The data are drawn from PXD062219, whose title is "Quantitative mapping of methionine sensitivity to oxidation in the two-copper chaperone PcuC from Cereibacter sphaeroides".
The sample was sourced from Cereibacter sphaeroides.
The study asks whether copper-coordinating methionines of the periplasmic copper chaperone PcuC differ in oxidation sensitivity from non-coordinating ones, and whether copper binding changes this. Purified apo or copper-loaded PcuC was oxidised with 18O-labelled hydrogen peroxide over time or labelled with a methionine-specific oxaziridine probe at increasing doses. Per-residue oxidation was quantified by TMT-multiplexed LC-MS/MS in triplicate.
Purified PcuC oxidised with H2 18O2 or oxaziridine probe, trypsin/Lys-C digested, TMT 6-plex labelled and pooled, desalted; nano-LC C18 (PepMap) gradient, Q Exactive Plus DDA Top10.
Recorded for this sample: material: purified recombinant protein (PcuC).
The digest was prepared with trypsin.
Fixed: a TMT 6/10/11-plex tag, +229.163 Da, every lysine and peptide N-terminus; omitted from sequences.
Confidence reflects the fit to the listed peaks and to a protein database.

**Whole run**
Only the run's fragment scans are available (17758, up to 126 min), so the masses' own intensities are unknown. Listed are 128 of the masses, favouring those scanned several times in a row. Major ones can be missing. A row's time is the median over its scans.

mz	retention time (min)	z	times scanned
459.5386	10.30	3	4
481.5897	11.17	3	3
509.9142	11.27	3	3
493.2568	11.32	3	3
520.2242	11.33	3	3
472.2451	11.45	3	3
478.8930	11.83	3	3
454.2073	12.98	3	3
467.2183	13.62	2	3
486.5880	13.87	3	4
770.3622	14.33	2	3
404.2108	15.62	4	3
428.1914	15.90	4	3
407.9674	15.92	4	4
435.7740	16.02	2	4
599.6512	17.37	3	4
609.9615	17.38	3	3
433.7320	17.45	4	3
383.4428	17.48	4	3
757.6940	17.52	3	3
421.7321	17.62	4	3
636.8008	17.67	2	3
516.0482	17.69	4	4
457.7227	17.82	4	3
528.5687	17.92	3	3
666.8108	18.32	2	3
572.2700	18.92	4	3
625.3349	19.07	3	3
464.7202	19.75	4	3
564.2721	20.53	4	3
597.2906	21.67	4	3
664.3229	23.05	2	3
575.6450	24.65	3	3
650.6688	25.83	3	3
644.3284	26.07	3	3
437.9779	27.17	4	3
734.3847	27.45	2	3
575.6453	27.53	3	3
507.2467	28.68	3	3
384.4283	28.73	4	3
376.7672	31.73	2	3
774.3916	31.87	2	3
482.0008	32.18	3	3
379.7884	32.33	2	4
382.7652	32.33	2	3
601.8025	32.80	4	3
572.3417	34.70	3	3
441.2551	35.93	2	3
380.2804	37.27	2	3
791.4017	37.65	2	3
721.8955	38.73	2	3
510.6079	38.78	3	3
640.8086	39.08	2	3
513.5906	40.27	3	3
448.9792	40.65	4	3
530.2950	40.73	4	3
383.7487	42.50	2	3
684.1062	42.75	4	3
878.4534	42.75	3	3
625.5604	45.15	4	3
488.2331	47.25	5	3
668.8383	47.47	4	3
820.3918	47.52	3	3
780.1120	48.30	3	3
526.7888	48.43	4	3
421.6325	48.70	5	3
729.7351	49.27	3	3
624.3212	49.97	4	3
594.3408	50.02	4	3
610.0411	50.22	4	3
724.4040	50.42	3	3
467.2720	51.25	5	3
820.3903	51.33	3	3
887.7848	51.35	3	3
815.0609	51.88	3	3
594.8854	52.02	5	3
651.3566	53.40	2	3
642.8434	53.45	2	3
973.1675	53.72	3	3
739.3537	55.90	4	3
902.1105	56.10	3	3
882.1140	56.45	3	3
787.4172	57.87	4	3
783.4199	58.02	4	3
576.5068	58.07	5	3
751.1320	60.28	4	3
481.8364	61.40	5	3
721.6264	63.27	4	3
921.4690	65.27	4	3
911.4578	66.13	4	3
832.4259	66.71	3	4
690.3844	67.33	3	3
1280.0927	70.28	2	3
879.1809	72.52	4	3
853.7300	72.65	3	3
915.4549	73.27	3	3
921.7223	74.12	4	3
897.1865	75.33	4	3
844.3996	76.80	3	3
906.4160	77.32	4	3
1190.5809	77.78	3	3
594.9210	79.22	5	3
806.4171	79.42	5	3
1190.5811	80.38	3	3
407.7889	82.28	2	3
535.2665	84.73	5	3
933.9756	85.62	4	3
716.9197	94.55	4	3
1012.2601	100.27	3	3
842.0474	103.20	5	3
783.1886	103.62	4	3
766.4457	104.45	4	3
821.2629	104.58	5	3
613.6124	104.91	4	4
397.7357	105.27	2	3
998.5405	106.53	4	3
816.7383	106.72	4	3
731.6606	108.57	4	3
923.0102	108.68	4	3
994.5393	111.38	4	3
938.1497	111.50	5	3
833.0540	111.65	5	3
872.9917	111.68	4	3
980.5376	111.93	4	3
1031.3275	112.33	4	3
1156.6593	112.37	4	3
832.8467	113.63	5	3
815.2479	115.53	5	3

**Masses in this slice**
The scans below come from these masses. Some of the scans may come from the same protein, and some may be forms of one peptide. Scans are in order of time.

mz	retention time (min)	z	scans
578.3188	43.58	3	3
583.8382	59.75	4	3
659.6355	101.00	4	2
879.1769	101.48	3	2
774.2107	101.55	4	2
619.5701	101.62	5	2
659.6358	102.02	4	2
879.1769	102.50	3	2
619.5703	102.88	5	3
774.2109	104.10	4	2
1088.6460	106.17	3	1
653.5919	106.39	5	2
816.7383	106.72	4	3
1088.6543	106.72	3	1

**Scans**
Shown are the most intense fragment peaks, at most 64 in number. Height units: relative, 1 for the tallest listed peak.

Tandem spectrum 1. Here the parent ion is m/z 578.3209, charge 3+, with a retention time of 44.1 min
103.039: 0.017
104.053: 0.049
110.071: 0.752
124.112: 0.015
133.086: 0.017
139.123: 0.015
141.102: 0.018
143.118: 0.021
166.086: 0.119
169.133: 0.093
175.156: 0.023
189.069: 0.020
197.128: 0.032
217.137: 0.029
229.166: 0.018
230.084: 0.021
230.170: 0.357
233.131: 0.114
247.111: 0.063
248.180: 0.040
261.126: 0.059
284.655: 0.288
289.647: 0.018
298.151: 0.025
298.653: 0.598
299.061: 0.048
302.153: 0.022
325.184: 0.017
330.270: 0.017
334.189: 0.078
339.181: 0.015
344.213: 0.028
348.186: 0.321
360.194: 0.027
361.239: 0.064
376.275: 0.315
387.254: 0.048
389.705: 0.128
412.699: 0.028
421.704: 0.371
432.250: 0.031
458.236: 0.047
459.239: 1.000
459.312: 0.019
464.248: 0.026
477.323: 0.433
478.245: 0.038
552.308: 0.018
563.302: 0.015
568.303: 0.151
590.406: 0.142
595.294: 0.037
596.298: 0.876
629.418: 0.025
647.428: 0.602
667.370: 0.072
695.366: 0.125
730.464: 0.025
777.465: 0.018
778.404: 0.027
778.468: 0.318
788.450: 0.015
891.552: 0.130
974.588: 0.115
Matched peaks: 104.053 is imm. M, 110.071 is imm. H, 189.069 is internal MG, 230.170 is whole tag, 233.131 is internal M(+15.99)L-CO, 247.111 is internal VM(+15.99), 261.126 is internal M(+15.99)L, 289.647 is b4-H2O(2+), 298.653 is b4(2+), 302.153 is internal LMG, 339.181 is b5-H2O(2+), 344.213 is b2, 348.186 is b5(2+), 360.194 is internal VM(+15.99)L, 376.275 is y1, 412.699 is b6-H2O(2+), 421.704 is b6(2+), 459.239 is b3, 459.312 is y2-H2O, 477.323 is y2, 478.245 is b7(2+), 568.303 is a4, 590.406 is y3, 596.298 is b4, 629.418 is y4-H2O, 647.428 is y4, 667.370 is a5, 695.366 is b5, 778.404 is b6-CH4SO, 778.468 is y5, 891.552 is y6, 974.588 is y7-CH4SO
Ranking:
#1 GGDHVM(+15.99)LMGLTK [near certain, 99%]

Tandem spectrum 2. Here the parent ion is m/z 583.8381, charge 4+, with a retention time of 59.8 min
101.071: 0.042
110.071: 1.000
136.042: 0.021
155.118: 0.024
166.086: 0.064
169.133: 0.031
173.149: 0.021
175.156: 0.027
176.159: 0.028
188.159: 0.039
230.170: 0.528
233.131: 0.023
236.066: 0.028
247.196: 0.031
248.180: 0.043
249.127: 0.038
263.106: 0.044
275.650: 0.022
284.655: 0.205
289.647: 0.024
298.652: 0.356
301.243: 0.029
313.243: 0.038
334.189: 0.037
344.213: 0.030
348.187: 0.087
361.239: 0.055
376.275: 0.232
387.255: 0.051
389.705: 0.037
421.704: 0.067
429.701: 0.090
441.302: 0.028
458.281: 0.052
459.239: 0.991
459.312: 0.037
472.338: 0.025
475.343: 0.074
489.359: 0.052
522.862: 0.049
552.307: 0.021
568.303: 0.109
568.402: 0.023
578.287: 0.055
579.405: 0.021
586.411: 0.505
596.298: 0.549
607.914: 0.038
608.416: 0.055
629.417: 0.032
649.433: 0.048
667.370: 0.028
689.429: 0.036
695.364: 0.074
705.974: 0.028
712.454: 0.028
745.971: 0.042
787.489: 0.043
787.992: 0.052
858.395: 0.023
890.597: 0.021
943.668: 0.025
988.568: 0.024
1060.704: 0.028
Against scan 1, this peptide measures about 599.38 Da heavier. Shared peaks include scan 1's b2, b3, b4, b4(2+), b5, b5(2+) and y1.
Matched peaks: 110.071 is imm. H, 230.170 is whole tag, 263.106 is internal VM(+31.99), 289.647 is b4-H2O(2+), 298.652 is b4(2+), 344.213 is b2, 348.187 is b5(2+), 376.275 is y1, 429.701 is b6(2+), 441.302 is internal TK-H2O, 459.239 is b3, 459.312 is internal TK, 472.338 is y4(2+), 489.359 is y2, 522.862 is y5(2+), 568.303 is a4, 568.402 is y3-H2O, 578.287 is b4-H2O, 579.405 is y6(2+), 586.411 is y3, 596.298 is b4, 607.914 is y7(2+), 608.416 is y7(2+)+i, 629.417 is internal GLTK, 667.370 is a5, 695.364 is b5, 858.395 is b6, 943.668 is y4
Ranking:
#1 GGDHVM(+31.99)LM(+15.99)GLTKPLK [very likely, 90%]

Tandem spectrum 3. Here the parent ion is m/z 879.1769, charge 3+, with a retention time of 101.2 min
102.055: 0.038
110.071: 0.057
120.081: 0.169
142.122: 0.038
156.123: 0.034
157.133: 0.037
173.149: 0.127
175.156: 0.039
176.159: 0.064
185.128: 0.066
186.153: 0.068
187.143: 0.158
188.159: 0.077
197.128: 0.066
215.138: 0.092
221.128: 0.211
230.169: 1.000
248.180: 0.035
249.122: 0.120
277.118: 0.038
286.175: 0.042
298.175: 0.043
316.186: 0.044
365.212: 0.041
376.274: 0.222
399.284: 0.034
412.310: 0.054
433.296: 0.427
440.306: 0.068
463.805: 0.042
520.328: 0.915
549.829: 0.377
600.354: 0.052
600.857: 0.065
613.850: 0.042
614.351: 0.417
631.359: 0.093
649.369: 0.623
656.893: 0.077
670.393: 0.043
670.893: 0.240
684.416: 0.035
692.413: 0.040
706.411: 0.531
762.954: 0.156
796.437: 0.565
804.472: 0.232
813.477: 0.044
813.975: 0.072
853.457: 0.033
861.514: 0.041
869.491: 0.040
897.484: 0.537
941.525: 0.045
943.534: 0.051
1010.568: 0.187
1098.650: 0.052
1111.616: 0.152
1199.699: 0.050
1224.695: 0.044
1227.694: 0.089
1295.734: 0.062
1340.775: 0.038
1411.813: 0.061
Matched peaks: 102.055 is imm. E, 120.081 is imm. F, 157.133 is internal IA-CO, 185.128 is internal IA, 187.143 is internal LT-CO, 197.128 is internal LT-H2O, 215.138 is internal LT, 221.128 is internal TF-CO, 230.169 is whole tag, 249.122 is internal TF, 277.118 is internal FE, 286.175 is internal ALT, 316.186 is y4-H2O(2+), 376.274 is y1, 399.284 is b3(2+), 412.310 is a2, 433.296 is y2, 440.306 is b2, 463.805 is b4(2+), 520.328 is y3, 549.829 is b6(2+), 614.351 is b7(2+), 631.359 is y4-H2O, 649.369 is y4, 670.893 is b8(2+), 706.411 is b9(2+), 762.954 is b10(2+), 796.437 is y5, 804.472 is b11-H2O(2+), 813.477 is b11(2+), 813.975 is b11(2+)+i, 897.484 is y6, 1010.568 is y7, 1098.650 is b6, 1111.616 is y8, 1199.699 is a7, 1224.695 is y9, 1227.694 is b7, 1295.734 is y10, 1340.775 is b8, 1411.813 is b9
Ranking:
#1 PLKEGDEIALTLTFESGK [near certain, 99%]

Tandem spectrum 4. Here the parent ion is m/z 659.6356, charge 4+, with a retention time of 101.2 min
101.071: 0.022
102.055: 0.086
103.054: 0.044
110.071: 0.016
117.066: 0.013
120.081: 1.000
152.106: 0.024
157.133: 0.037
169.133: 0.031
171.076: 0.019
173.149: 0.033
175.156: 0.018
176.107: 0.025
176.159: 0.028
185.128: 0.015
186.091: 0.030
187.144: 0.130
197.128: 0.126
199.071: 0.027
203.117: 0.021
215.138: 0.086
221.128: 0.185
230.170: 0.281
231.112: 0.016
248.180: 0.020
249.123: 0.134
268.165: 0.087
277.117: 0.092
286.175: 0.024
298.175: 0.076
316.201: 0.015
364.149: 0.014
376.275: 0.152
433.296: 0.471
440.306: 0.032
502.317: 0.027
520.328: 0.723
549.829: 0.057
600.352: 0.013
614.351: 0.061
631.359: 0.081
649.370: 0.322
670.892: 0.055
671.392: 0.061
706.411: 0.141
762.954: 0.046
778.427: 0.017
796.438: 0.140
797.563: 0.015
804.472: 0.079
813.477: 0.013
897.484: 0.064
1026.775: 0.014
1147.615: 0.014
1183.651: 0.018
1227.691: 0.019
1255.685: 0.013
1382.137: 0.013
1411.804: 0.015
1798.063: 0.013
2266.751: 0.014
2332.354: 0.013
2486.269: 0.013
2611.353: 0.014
The same neutral mass as scan 3, at another charge and at about the same time. Recurring here: scan 3's b10(2+), b11(2+), y1, y2, y3, y4, y5 and y6.
Matched peaks: 102.055 is imm. E, 120.081 is imm. F, 157.133 is internal IA-CO, 185.128 is internal IA, 187.144 is internal LT-CO, 197.128 is internal LT-H2O, 215.138 is internal LT, 221.128 is internal TF-CO, 230.170 is whole tag, 231.112 is internal TF-H2O, 249.123 is internal TF, 268.165 is internal ALT-H2O, 277.117 is internal FE, 286.175 is internal ALT, 364.149 is internal FES, 376.275 is y1, 433.296 is y2, 440.306 is b2, 502.317 is y3-H2O, 520.328 is y3, 549.829 is b6(2+), 614.351 is b7(2+), 631.359 is y4-H2O, 649.370 is y4, 670.892 is b8(2+), 671.392 is b8(2+)+i, 706.411 is b9(2+), 762.954 is b10(2+), 778.427 is y5-H2O, 796.438 is y5, 797.563 is b3, 804.472 is b11-H2O(2+), 813.477 is b11(2+), 897.484 is y6, 1227.691 is b7, 1411.804 is b9
Ranking:
#1 PLKEGDEIALTLTFESGK [near certain, 99%]

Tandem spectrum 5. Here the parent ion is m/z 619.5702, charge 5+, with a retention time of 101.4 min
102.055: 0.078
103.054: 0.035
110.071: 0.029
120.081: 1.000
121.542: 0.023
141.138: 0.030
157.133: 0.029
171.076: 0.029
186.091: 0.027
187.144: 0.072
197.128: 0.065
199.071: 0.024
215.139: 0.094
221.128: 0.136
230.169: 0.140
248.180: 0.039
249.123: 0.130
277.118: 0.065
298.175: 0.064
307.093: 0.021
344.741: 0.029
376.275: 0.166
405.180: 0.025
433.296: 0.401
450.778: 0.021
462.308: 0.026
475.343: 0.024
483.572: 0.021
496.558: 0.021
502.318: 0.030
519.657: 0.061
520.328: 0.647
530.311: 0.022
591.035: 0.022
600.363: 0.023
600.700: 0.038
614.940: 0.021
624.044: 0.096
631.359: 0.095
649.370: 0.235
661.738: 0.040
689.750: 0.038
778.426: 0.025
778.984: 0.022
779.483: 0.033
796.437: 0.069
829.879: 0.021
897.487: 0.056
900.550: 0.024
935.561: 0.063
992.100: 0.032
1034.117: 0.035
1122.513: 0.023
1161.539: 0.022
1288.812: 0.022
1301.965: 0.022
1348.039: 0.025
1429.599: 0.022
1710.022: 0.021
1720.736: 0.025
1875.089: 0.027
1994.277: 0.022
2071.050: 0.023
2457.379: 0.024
Against scan 4, this peptide measures about 458.30 Da heavier. Shared peaks include that scan's y1, y2, y3, y4, y5 and y6. Shifted by that mass, divided by the ion's charge: scan 4's b6(2+) to 778.984 (b8(2+) here), b9(2+) to 935.561 (b11(2+) here), b10(2+) to 992.100 (b12(2+) here).
Matched peaks: 102.055 is imm. E, 120.081 is imm. F, 187.144 is internal LT-CO, 197.128 is internal LT-H2O, 215.139 is internal LT, 221.128 is internal TF-CO, 230.169 is whole tag, 249.123 is internal TF, 277.118 is internal FE, 344.741 is b2(2+), 376.275 is y1, 433.296 is y2, 462.308 is b6(3+), 502.318 is y3-H2O, 519.657 is b8(3+), 520.328 is y3, 600.363 is b10(3+), 600.700 is b10(3+)+i, 624.044 is b11(3+), 631.359 is y4-H2O, 649.370 is y4, 661.738 is b12(3+), 778.426 is y5-H2O, 778.984 is b8(2+), 779.483 is b8(2+)+i, 796.437 is y5, 897.487 is y6, 935.561 is b11(2+), 992.100 is b12(2+), 1034.117 is b13-NH3(2+)
Ranking:
#1 TKPLKEGDEIALTLTFESGK [near certain, 99%]

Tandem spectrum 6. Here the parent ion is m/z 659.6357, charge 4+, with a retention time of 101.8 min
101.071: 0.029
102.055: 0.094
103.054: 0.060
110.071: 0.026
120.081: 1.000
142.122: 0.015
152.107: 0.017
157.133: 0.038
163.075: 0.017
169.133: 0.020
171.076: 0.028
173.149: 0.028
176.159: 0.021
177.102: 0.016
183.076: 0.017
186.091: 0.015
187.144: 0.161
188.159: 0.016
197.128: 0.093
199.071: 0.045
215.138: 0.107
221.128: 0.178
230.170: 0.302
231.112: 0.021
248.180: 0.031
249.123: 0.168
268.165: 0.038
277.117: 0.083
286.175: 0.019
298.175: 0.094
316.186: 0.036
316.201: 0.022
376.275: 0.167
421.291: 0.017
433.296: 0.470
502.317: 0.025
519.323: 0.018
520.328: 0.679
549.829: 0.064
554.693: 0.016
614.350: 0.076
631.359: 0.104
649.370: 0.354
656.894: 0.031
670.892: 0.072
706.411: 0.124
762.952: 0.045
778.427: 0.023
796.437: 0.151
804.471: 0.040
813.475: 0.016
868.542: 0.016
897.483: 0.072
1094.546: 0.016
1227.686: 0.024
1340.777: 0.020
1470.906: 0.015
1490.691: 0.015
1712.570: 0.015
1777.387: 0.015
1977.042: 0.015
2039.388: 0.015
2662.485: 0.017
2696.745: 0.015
The same precursor as scan 4. Recurring here: scan 4's b10(2+), b11(2+), y1, y2, y3, y4, y5 and y6.
Matched peaks: 102.055 is imm. E, 120.081 is imm. F, 187.144 is internal LT-CO, 197.128 is internal LT-H2O, 215.138 is internal LT, 221.128 is internal TF-CO, 230.170 is whole tag, 231.112 is internal TF-H2O, 249.123 is internal TF, 268.165 is internal ALT-H2O, 277.117 is internal FE, 286.175 is internal ALT, 316.186 is y4-H2O(2+), 376.275 is y1, 433.296 is y2, 502.317 is y3-H2O, 520.328 is y3, 549.829 is b6(2+), 614.350 is b7(2+), 631.359 is y4-H2O, 649.370 is y4, 670.892 is b8(2+), 706.411 is b9(2+), 762.952 is b10(2+), 778.427 is y5-H2O, 796.437 is y5, 804.471 is b11-H2O(2+), 813.475 is b11(2+), 897.483 is y6, 1227.686 is b7, 1340.777 is b8
Ranking:
#1 PLKEGDEIALTLTFESGK [near certain, 99%]

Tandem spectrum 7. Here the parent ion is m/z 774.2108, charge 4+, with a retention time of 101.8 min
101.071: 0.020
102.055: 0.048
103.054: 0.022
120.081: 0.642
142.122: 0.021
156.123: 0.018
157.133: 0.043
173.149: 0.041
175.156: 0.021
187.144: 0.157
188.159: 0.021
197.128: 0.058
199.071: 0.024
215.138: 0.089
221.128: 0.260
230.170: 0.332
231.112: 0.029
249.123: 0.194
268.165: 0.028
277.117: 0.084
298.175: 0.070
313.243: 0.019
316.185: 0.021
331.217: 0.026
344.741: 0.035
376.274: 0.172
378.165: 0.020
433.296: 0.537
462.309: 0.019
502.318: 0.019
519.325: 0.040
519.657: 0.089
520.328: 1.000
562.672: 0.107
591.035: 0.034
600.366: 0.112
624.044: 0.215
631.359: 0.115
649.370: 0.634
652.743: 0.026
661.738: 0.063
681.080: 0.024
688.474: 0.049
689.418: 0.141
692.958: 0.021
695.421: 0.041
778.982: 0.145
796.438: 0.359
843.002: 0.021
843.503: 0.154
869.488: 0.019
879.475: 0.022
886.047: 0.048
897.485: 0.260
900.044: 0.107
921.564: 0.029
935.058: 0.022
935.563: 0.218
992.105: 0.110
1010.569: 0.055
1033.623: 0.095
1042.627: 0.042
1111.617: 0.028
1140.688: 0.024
The same neutral mass as scan 5, in a different charge state and at about the same time. Shared peaks include scan 5's b12(2+), b12(3+), y1, y2, y3, y4, y5 and y6.
Matched peaks: 102.055 is imm. E, 120.081 is imm. F, 187.144 is internal LT-CO, 197.128 is internal LT-H2O, 215.138 is internal LT, 221.128 is internal TF-CO, 230.170 is whole tag, 231.112 is internal TF-H2O, 249.123 is internal TF, 277.117 is internal FE, 316.185 is y4-H2O(2+), 331.217 is b1, 344.741 is b2(2+), 376.274 is y1, 378.165 is internal TFE, 433.296 is y2, 462.309 is b6(3+), 502.318 is y3-H2O, 519.657 is b8(3+), 520.328 is y3, 562.672 is b9(3+), 600.366 is b10(3+), 624.044 is b11(3+), 631.359 is y4-H2O, 649.370 is y4, 661.738 is b12(3+), 688.474 is b2, 692.958 is b6(2+), 695.421 is b13(3+), 778.982 is b8(2+), 796.438 is y5, 843.503 is b9(2+), 869.488 is internal PLKEGD, 879.475 is y6-H2O, 897.485 is y6, 900.044 is b10(2+), 935.563 is b11(2+), 992.105 is b12(2+), 1010.569 is y7, 1033.623 is b13-H2O(2+), 1042.627 is b13(2+), 1111.617 is y8, 1140.688 is b15-H2O(2+)
Ranking:
#1 TKPLKEGDEIALTLTFESGK [near certain, 99%]

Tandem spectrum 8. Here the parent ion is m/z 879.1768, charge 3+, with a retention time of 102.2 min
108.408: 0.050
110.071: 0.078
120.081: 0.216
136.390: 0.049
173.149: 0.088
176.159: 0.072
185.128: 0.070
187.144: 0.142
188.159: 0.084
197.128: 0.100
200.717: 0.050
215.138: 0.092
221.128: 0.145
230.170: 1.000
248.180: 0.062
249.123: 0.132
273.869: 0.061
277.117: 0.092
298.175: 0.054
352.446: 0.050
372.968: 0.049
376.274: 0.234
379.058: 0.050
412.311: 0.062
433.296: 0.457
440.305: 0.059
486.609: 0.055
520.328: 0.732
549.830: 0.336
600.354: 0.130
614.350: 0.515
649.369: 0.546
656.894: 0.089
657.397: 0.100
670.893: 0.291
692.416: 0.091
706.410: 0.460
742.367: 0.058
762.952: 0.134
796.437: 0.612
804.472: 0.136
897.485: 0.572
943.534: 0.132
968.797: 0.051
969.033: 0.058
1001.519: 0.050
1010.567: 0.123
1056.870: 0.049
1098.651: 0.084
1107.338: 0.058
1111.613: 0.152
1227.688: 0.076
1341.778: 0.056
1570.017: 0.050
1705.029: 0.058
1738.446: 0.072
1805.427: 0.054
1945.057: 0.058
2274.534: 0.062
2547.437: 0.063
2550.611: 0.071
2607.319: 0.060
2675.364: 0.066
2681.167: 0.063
Same precursor as scan 3. Shared peaks include that scan's y1, y2, y3, y4, y5, y6, y7 and y8.
Matched peaks: 120.081 is imm. F, 185.128 is internal IA, 187.144 is internal LT-CO, 197.128 is internal LT-H2O, 215.138 is internal LT, 221.128 is internal TF-CO, 230.170 is whole tag, 249.123 is internal TF, 277.117 is internal FE, 376.274 is y1, 412.311 is a2, 433.296 is y2, 440.305 is b2, 520.328 is y3, 549.830 is b6(2+), 614.350 is b7(2+), 649.369 is y4, 670.893 is b8(2+), 706.410 is b9(2+), 762.952 is b10(2+), 796.437 is y5, 804.472 is b11-H2O(2+), 897.485 is y6, 1010.567 is y7, 1098.651 is b6, 1111.613 is y8, 1227.688 is b7
Ranking:
#1 PLKEGDEIALTLTFESGK [near certain, 99%]

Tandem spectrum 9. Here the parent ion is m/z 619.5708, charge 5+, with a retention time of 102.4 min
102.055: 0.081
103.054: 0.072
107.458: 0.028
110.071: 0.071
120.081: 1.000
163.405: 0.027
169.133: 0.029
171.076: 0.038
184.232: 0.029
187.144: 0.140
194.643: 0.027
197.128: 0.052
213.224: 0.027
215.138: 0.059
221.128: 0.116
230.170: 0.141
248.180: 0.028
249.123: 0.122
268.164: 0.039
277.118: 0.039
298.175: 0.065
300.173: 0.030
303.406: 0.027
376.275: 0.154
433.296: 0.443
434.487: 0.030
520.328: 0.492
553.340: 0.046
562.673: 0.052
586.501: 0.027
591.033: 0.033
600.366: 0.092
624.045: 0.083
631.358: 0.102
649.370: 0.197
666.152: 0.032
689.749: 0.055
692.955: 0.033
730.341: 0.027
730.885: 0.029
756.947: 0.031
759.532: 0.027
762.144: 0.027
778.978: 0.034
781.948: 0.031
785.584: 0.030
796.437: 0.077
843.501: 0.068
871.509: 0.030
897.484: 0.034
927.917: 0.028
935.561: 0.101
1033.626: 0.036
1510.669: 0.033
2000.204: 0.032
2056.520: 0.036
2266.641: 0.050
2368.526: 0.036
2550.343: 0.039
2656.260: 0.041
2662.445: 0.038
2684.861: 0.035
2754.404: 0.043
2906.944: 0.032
The same precursor as scan 5. Shared peaks include scan 5's b11(2+), b11(3+), y1, y2, y3, y4, y5 and y6.
Matched peaks: 102.055 is imm. E, 120.081 is imm. F, 187.144 is internal LT-CO, 197.128 is internal LT-H2O, 215.138 is internal LT, 221.128 is internal TF-CO, 230.170 is whole tag, 249.123 is internal TF, 277.118 is internal FE, 376.275 is y1, 433.296 is y2, 520.328 is y3, 562.673 is b9(3+), 600.366 is b10(3+), 624.045 is b11(3+), 631.358 is y4-H2O, 649.370 is y4, 692.955 is b6(2+), 778.978 is b8(2+), 796.437 is y5, 843.501 is b9(2+), 897.484 is y6, 935.561 is b11(2+), 1033.626 is b13-H2O(2+)
Ranking:
#1 TKPLKEGDEIALTLTFESGK [near certain, 99%]

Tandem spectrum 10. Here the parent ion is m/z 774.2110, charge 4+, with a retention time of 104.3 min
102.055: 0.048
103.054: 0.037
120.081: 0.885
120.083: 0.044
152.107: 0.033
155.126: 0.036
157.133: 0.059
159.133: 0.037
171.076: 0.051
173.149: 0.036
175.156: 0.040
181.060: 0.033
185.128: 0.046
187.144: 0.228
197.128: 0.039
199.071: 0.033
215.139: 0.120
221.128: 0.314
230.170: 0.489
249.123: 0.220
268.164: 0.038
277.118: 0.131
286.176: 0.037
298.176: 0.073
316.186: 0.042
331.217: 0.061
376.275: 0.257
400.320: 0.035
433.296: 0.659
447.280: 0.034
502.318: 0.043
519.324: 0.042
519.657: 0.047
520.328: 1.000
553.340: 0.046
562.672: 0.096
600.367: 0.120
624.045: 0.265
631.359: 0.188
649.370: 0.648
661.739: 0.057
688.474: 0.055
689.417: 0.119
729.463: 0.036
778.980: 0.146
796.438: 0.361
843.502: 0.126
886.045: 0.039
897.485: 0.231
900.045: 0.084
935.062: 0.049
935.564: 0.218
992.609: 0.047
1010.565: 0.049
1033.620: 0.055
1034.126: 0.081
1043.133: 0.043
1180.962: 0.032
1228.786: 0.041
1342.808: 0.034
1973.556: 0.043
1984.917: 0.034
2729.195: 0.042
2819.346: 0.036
Same neutral mass as scan 5, at another charge, but 3 min later. Shared peaks include scan 5's b11(3+), b12(3+), y1, y2, y3, y4, y5 and y6.
Matched peaks: 102.055 is imm. E, 120.081 is imm. F, 157.133 is internal IA-CO, 185.128 is internal IA, 187.144 is internal LT-CO, 197.128 is internal LT-H2O, 215.139 is internal LT, 221.128 is internal TF-CO, 230.170 is whole tag, 249.123 is internal TF, 268.164 is internal ALT-H2O, 277.118 is internal FE, 286.176 is internal ALT, 316.186 is y4-H2O(2+), 331.217 is b1, 376.275 is y1, 433.296 is y2, 502.318 is y3-H2O, 519.657 is b8(3+), 520.328 is y3, 562.672 is b9(3+), 600.367 is b10(3+), 624.045 is b11(3+), 631.359 is y4-H2O, 649.370 is y4, 661.739 is b12(3+), 688.474 is b2, 778.980 is b8(2+), 796.438 is y5, 843.502 is b9(2+), 897.485 is y6, 900.045 is b10(2+), 935.564 is b11(2+), 1010.565 is y7, 1033.620 is b13-H2O(2+), 1034.126 is b13-H2O(2+)+i
Ranking:
#1 TKPLKEGDEIALTLTFESGK [near certain, 99%]

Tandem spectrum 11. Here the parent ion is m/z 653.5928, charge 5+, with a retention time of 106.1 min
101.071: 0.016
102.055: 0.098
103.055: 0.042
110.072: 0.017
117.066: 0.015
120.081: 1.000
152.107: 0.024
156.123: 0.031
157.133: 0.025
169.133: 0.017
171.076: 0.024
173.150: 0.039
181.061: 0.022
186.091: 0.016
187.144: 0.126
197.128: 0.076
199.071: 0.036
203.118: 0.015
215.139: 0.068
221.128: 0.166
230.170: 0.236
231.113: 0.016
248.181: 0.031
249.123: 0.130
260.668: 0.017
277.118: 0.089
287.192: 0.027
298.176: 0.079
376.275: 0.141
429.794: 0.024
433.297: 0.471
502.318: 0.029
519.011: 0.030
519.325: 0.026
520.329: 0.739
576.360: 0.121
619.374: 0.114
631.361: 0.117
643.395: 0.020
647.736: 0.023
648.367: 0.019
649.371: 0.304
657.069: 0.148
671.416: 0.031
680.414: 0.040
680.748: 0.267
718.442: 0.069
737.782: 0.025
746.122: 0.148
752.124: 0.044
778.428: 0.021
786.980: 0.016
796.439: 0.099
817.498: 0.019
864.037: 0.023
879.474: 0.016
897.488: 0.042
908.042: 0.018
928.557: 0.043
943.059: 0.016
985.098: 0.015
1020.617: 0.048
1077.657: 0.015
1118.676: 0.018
Against scan 9, this peptide measures about 170.11 Da heavier. Recurring here: that scan's y1, y2, y3, y4, y5 and y6. Shifted by that mass, divided by the ion's charge: scan 9's b8(2+) to 864.037 (b10(2+) here), b9(2+) to 928.557 (b11(2+) here), b9(3+) to 619.374 (b11(3+) here), b10(3+) to 657.069 (b12(3+) here), b11(2+) to 1020.617 (b13(2+) here).
Matched peaks: 102.055 is imm. E, 120.081 is imm. F, 187.144 is internal LT-CO, 197.128 is internal LT-H2O, 215.139 is internal LT, 221.128 is internal TF-CO, 230.170 is whole tag, 231.113 is internal TF-H2O, 249.123 is internal TF, 260.668 is y3(2+), 277.118 is internal FE, 287.192 is b1, 376.275 is y1, 429.794 is b4(2+), 433.297 is y2, 502.318 is y3-H2O, 519.011 is b8(3+), 520.329 is y3, 576.360 is b10(3+), 619.374 is b11(3+), 631.361 is y4-H2O, 648.367 is y10(2+), 649.371 is y4, 657.069 is b12(3+), 680.748 is b13(3+), 718.442 is b14(3+), 752.124 is b15(3+), 778.428 is y5-H2O, 796.439 is y5, 864.037 is b10(2+), 879.474 is y6-H2O, 897.488 is y6, 928.557 is b11(2+), 985.098 is b12(2+), 1020.617 is b13(2+), 1118.676 is b15-H2O(2+)
Ranking:
#1 GLTKPLKEGDEIALTLTFESGK [near certain, 99%]

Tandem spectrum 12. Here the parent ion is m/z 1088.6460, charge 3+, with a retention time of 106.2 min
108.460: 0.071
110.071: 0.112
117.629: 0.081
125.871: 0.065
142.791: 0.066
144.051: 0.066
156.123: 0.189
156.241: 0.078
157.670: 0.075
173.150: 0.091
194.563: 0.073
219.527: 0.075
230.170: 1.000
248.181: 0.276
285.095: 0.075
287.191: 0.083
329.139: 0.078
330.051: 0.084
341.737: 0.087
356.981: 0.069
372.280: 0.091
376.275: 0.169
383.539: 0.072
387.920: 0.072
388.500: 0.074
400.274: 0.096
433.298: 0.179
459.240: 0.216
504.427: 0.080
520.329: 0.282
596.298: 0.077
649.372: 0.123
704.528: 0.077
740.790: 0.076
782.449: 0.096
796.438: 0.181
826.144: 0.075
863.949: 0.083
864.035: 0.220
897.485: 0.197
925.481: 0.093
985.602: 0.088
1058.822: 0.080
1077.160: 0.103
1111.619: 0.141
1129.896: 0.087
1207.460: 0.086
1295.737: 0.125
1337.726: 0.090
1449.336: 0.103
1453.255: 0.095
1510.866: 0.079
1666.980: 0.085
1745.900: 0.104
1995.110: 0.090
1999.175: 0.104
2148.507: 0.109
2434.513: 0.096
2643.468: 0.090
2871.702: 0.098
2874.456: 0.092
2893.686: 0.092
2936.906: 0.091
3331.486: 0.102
Same neutral mass as scan 11, at another charge and at about the same time. Shared peaks include scan 11's b1, b10(2+), y1, y2, y3, y4, y5 and y6.
Matched peaks: 230.170 is whole tag, 287.191 is b1, 372.280 is a2, 376.275 is y1, 400.274 is b2, 433.298 is y2, 520.329 is y3, 649.372 is y4, 796.438 is y5, 864.035 is b10(2+), 897.485 is y6, 1077.160 is b14(2+), 1111.619 is y8, 1295.737 is y10
Ranking:
#1 GLTKPLKEGDEIALTLTFESGK [near certain, 99%]

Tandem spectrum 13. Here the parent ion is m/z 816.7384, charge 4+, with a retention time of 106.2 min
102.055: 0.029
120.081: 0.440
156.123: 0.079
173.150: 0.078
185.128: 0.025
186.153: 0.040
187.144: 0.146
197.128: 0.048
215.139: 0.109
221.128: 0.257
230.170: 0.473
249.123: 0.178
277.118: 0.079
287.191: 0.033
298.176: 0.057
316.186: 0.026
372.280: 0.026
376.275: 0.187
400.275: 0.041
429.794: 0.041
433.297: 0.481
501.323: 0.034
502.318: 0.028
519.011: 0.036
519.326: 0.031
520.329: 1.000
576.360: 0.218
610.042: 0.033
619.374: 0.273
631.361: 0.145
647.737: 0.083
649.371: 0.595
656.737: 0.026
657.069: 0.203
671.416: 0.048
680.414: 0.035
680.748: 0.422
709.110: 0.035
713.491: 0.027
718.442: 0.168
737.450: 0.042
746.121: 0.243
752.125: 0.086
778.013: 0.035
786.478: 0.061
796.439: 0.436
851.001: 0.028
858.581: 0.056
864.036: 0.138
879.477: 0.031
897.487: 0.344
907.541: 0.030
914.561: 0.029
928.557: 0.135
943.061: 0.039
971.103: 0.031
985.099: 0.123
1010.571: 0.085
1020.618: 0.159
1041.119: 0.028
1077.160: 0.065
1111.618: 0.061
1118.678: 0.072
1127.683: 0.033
The same neutral mass as scan 11, in a different charge state and at about the same time. The peaks in common include that scan's b14(3+), b15(3+), y1, y2, y3, y4, y5 and y6.
Matched peaks: 102.055 is imm. E, 120.081 is imm. F, 185.128 is internal IA, 187.144 is internal LT-CO, 197.128 is internal LT-H2O, 215.139 is internal LT, 221.128 is internal TF-CO, 230.170 is whole tag, 249.123 is internal TF, 277.118 is internal FE, 287.191 is b1, 316.186 is y4-H2O(2+), 372.280 is a2, 376.275 is y1, 400.275 is b2, 429.794 is b4(2+), 433.297 is y2, 501.323 is b3, 502.318 is y3-H2O, 519.011 is b8(3+), 520.329 is y3, 576.360 is b10(3+), 619.374 is b11(3+), 631.361 is y4-H2O, 649.371 is y4, 657.069 is b12(3+), 680.748 is b13(3+), 713.491 is b7(2+), 718.442 is b14(3+), 752.125 is b15(3+), 778.013 is b8(2+), 796.439 is y5, 858.581 is b4, 864.036 is b10(2+), 879.477 is y6-H2O, 897.487 is y6, 928.557 is b11(2+), 985.099 is b12(2+), 1010.571 is y7, 1020.618 is b13(2+), 1077.160 is b14(2+), 1111.618 is y8, 1118.678 is b15-H2O(2+), 1127.683 is b15(2+)
Ranking:
#1 GLTKPLKEGDEIALTLTFESGK [near certain, 99%]

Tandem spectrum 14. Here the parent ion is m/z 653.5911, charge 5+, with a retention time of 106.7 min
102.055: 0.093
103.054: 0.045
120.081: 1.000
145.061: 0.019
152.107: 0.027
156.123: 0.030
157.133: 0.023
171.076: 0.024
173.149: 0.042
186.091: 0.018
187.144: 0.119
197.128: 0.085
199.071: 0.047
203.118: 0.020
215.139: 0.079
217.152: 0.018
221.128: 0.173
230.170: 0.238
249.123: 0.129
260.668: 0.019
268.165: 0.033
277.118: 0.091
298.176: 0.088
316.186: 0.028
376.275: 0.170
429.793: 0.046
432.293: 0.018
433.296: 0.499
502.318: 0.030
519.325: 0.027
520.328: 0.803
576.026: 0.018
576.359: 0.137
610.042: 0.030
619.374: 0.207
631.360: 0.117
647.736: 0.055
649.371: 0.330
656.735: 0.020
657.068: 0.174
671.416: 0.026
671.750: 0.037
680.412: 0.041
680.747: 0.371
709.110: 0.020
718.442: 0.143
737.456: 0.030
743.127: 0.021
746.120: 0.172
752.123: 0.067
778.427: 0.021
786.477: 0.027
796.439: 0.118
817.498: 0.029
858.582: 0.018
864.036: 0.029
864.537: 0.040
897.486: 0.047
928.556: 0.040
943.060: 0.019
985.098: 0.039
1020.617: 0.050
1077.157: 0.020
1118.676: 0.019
Same neutral mass as scan 12, at another charge and at about the same time. The peaks in common include that scan's b10(2+), b14(2+), y1, y2, y3, y4, y5 and y6.
Matched peaks: 102.055 is imm. E, 120.081 is imm. F, 145.061 is internal SG, 187.144 is internal LT-CO, 197.128 is internal LT-H2O, 215.139 is internal LT, 217.152 is y2(2+), 221.128 is internal TF-CO, 230.170 is whole tag, 249.123 is internal TF, 260.668 is y3(2+), 277.118 is internal FE, 316.186 is y4-H2O(2+), 376.275 is y1, 429.793 is b4(2+), 433.296 is y2, 502.318 is y3-H2O, 520.328 is y3, 576.359 is b10(3+), 619.374 is b11(3+), 631.360 is y4-H2O, 649.371 is y4, 657.068 is b12(3+), 680.747 is b13(3+), 718.442 is b14(3+), 752.123 is b15(3+), 778.427 is y5-H2O, 796.439 is y5, 858.582 is b4, 864.036 is b10(2+), 864.537 is b10(2+)+i, 897.486 is y6, 928.556 is b11(2+), 985.098 is b12(2+), 1020.617 is b13(2+), 1077.157 is b14(2+), 1118.676 is b15-H2O(2+)
Ranking:
#1 GLTKPLKEGDEIALTLTFESGK [near certain, 99%]

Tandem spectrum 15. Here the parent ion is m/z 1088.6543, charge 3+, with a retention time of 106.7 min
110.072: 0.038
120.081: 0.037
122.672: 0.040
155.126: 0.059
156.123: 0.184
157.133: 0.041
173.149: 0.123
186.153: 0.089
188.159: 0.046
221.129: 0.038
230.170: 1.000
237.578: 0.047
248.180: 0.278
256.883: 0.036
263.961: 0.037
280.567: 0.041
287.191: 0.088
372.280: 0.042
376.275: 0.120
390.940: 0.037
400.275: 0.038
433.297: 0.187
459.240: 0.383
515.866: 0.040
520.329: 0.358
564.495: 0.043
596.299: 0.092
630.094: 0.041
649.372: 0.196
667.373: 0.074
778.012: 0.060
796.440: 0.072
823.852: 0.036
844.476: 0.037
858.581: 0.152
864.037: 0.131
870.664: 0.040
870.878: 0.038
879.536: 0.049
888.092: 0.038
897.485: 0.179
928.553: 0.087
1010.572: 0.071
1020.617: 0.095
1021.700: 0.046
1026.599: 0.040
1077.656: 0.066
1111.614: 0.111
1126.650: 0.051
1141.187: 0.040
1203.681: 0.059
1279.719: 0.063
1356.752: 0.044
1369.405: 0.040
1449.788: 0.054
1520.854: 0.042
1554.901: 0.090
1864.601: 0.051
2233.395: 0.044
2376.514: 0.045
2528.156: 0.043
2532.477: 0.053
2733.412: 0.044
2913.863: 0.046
Same neutral mass as scan 11, in a different charge state. Shared peaks include scan 11's b11(2+), b13(2+), y1, y2, y3, y4, y5 and y6.
Matched peaks: 120.081 is imm. F, 230.170 is whole tag, 287.191 is b1, 372.280 is a2, 376.275 is y1, 400.275 is b2, 433.297 is y2, 520.329 is y3, 649.372 is y4, 778.012 is b8(2+), 796.440 is y5, 858.581 is b4, 864.037 is b10(2+), 897.485 is y6, 928.553 is b11(2+), 1010.572 is y7, 1020.617 is b13(2+), 1111.614 is y8, 1203.681 is y18(2+)
Ranking:
#1 GLTKPLKEGDEIALTLTFESGK [very likely, 90%]

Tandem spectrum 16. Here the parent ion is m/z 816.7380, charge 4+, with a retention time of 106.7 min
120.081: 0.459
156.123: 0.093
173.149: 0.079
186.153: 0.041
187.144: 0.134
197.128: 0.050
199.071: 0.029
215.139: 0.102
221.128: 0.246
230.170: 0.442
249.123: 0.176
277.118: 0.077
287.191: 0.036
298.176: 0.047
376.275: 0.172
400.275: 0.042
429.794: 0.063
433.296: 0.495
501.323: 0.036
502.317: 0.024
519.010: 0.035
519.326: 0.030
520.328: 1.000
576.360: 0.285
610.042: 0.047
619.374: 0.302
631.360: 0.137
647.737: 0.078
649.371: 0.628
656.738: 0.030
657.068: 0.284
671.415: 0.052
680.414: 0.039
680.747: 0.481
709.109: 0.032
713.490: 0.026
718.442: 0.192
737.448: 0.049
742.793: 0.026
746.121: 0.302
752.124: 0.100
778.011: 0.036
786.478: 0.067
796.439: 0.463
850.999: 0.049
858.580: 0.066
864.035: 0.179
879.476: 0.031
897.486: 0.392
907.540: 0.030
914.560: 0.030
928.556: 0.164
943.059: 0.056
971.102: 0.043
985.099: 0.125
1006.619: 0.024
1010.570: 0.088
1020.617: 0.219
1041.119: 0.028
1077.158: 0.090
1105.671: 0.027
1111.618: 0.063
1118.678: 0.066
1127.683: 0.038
Same precursor as scan 13. Recurring here: that scan's y1, y2, y3, y4, y5, y6, y7 and y8.
Matched peaks: 120.081 is imm. F, 187.144 is internal LT-CO, 197.128 is internal LT-H2O, 215.139 is internal LT, 221.128 is internal TF-CO, 230.170 is whole tag, 249.123 is internal TF, 277.118 is internal FE, 287.191 is b1, 376.275 is y1, 400.275 is b2, 429.794 is b4(2+), 433.296 is y2, 501.323 is b3, 502.317 is y3-H2O, 519.010 is b8(3+), 520.328 is y3, 576.360 is b10(3+), 619.374 is b11(3+), 631.360 is y4-H2O, 649.371 is y4, 657.068 is b12(3+), 680.747 is b13(3+), 713.490 is b7(2+), 718.442 is b14(3+), 752.124 is b15(3+), 778.011 is b8(2+), 796.439 is y5, 858.580 is b4, 864.035 is b10(2+), 879.476 is y6-H2O, 897.486 is y6, 928.556 is b11(2+), 985.099 is b12(2+), 1010.570 is y7, 1020.617 is b13(2+), 1077.158 is b14(2+), 1111.618 is y8, 1118.678 is b15-H2O(2+), 1127.683 is b15(2+)
Ranking:
#1 GLTKPLKEGDEIALTLTFESGK [near certain, 99%]

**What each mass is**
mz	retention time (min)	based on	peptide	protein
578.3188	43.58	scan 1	GGDHVM(+15.99)LMGLTK	Copper chaperone PCu(A)C (Q3J4W6)
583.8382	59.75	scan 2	GGDHVM(+31.99)LM(+15.99)GLTKPLK	Copper chaperone PCu(A)C (Q3J4W6)
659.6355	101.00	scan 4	PLKEGDEIALTLTFESGK	Copper chaperone PCu(A)C (Q3J4W6)
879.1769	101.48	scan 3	PLKEGDEIALTLTFESGK	Copper chaperone PCu(A)C (Q3J4W6)
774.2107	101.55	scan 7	TKPLKEGDEIALTLTFESGK	Copper chaperone PCu(A)C (Q3J4W6)
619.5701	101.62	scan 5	TKPLKEGDEIALTLTFESGK	Copper chaperone PCu(A)C (Q3J4W6)
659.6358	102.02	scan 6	PLKEGDEIALTLTFESGK	Copper chaperone PCu(A)C (Q3J4W6)
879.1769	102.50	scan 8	PLKEGDEIALTLTFESGK	Copper chaperone PCu(A)C (Q3J4W6)
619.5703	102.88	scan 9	TKPLKEGDEIALTLTFESGK	Copper chaperone PCu(A)C (Q3J4W6)
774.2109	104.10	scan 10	TKPLKEGDEIALTLTFESGK	Copper chaperone PCu(A)C (Q3J4W6)
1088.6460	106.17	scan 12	GLTKPLKEGDEIALTLTFESGK	Copper chaperone PCu(A)C (Q3J4W6)
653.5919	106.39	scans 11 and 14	GLTKPLKEGDEIALTLTFESGK	Copper chaperone PCu(A)C (Q3J4W6)
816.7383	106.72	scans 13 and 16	GLTKPLKEGDEIALTLTFESGK	Copper chaperone PCu(A)C (Q3J4W6)
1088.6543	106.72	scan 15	GLTKPLKEGDEIALTLTFESGK	Copper chaperone PCu(A)C (Q3J4W6)

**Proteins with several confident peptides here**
- Scans 1, 2, 3, 4, 5, 6, 7, 8, 9, 10, 11, 12, 13, 14, 15 and 16: 5 peptides of Copper chaperone PCu(A)C (RSP_2017, Q3J4W6). These scans cover residues 104-133 of its 160 residues.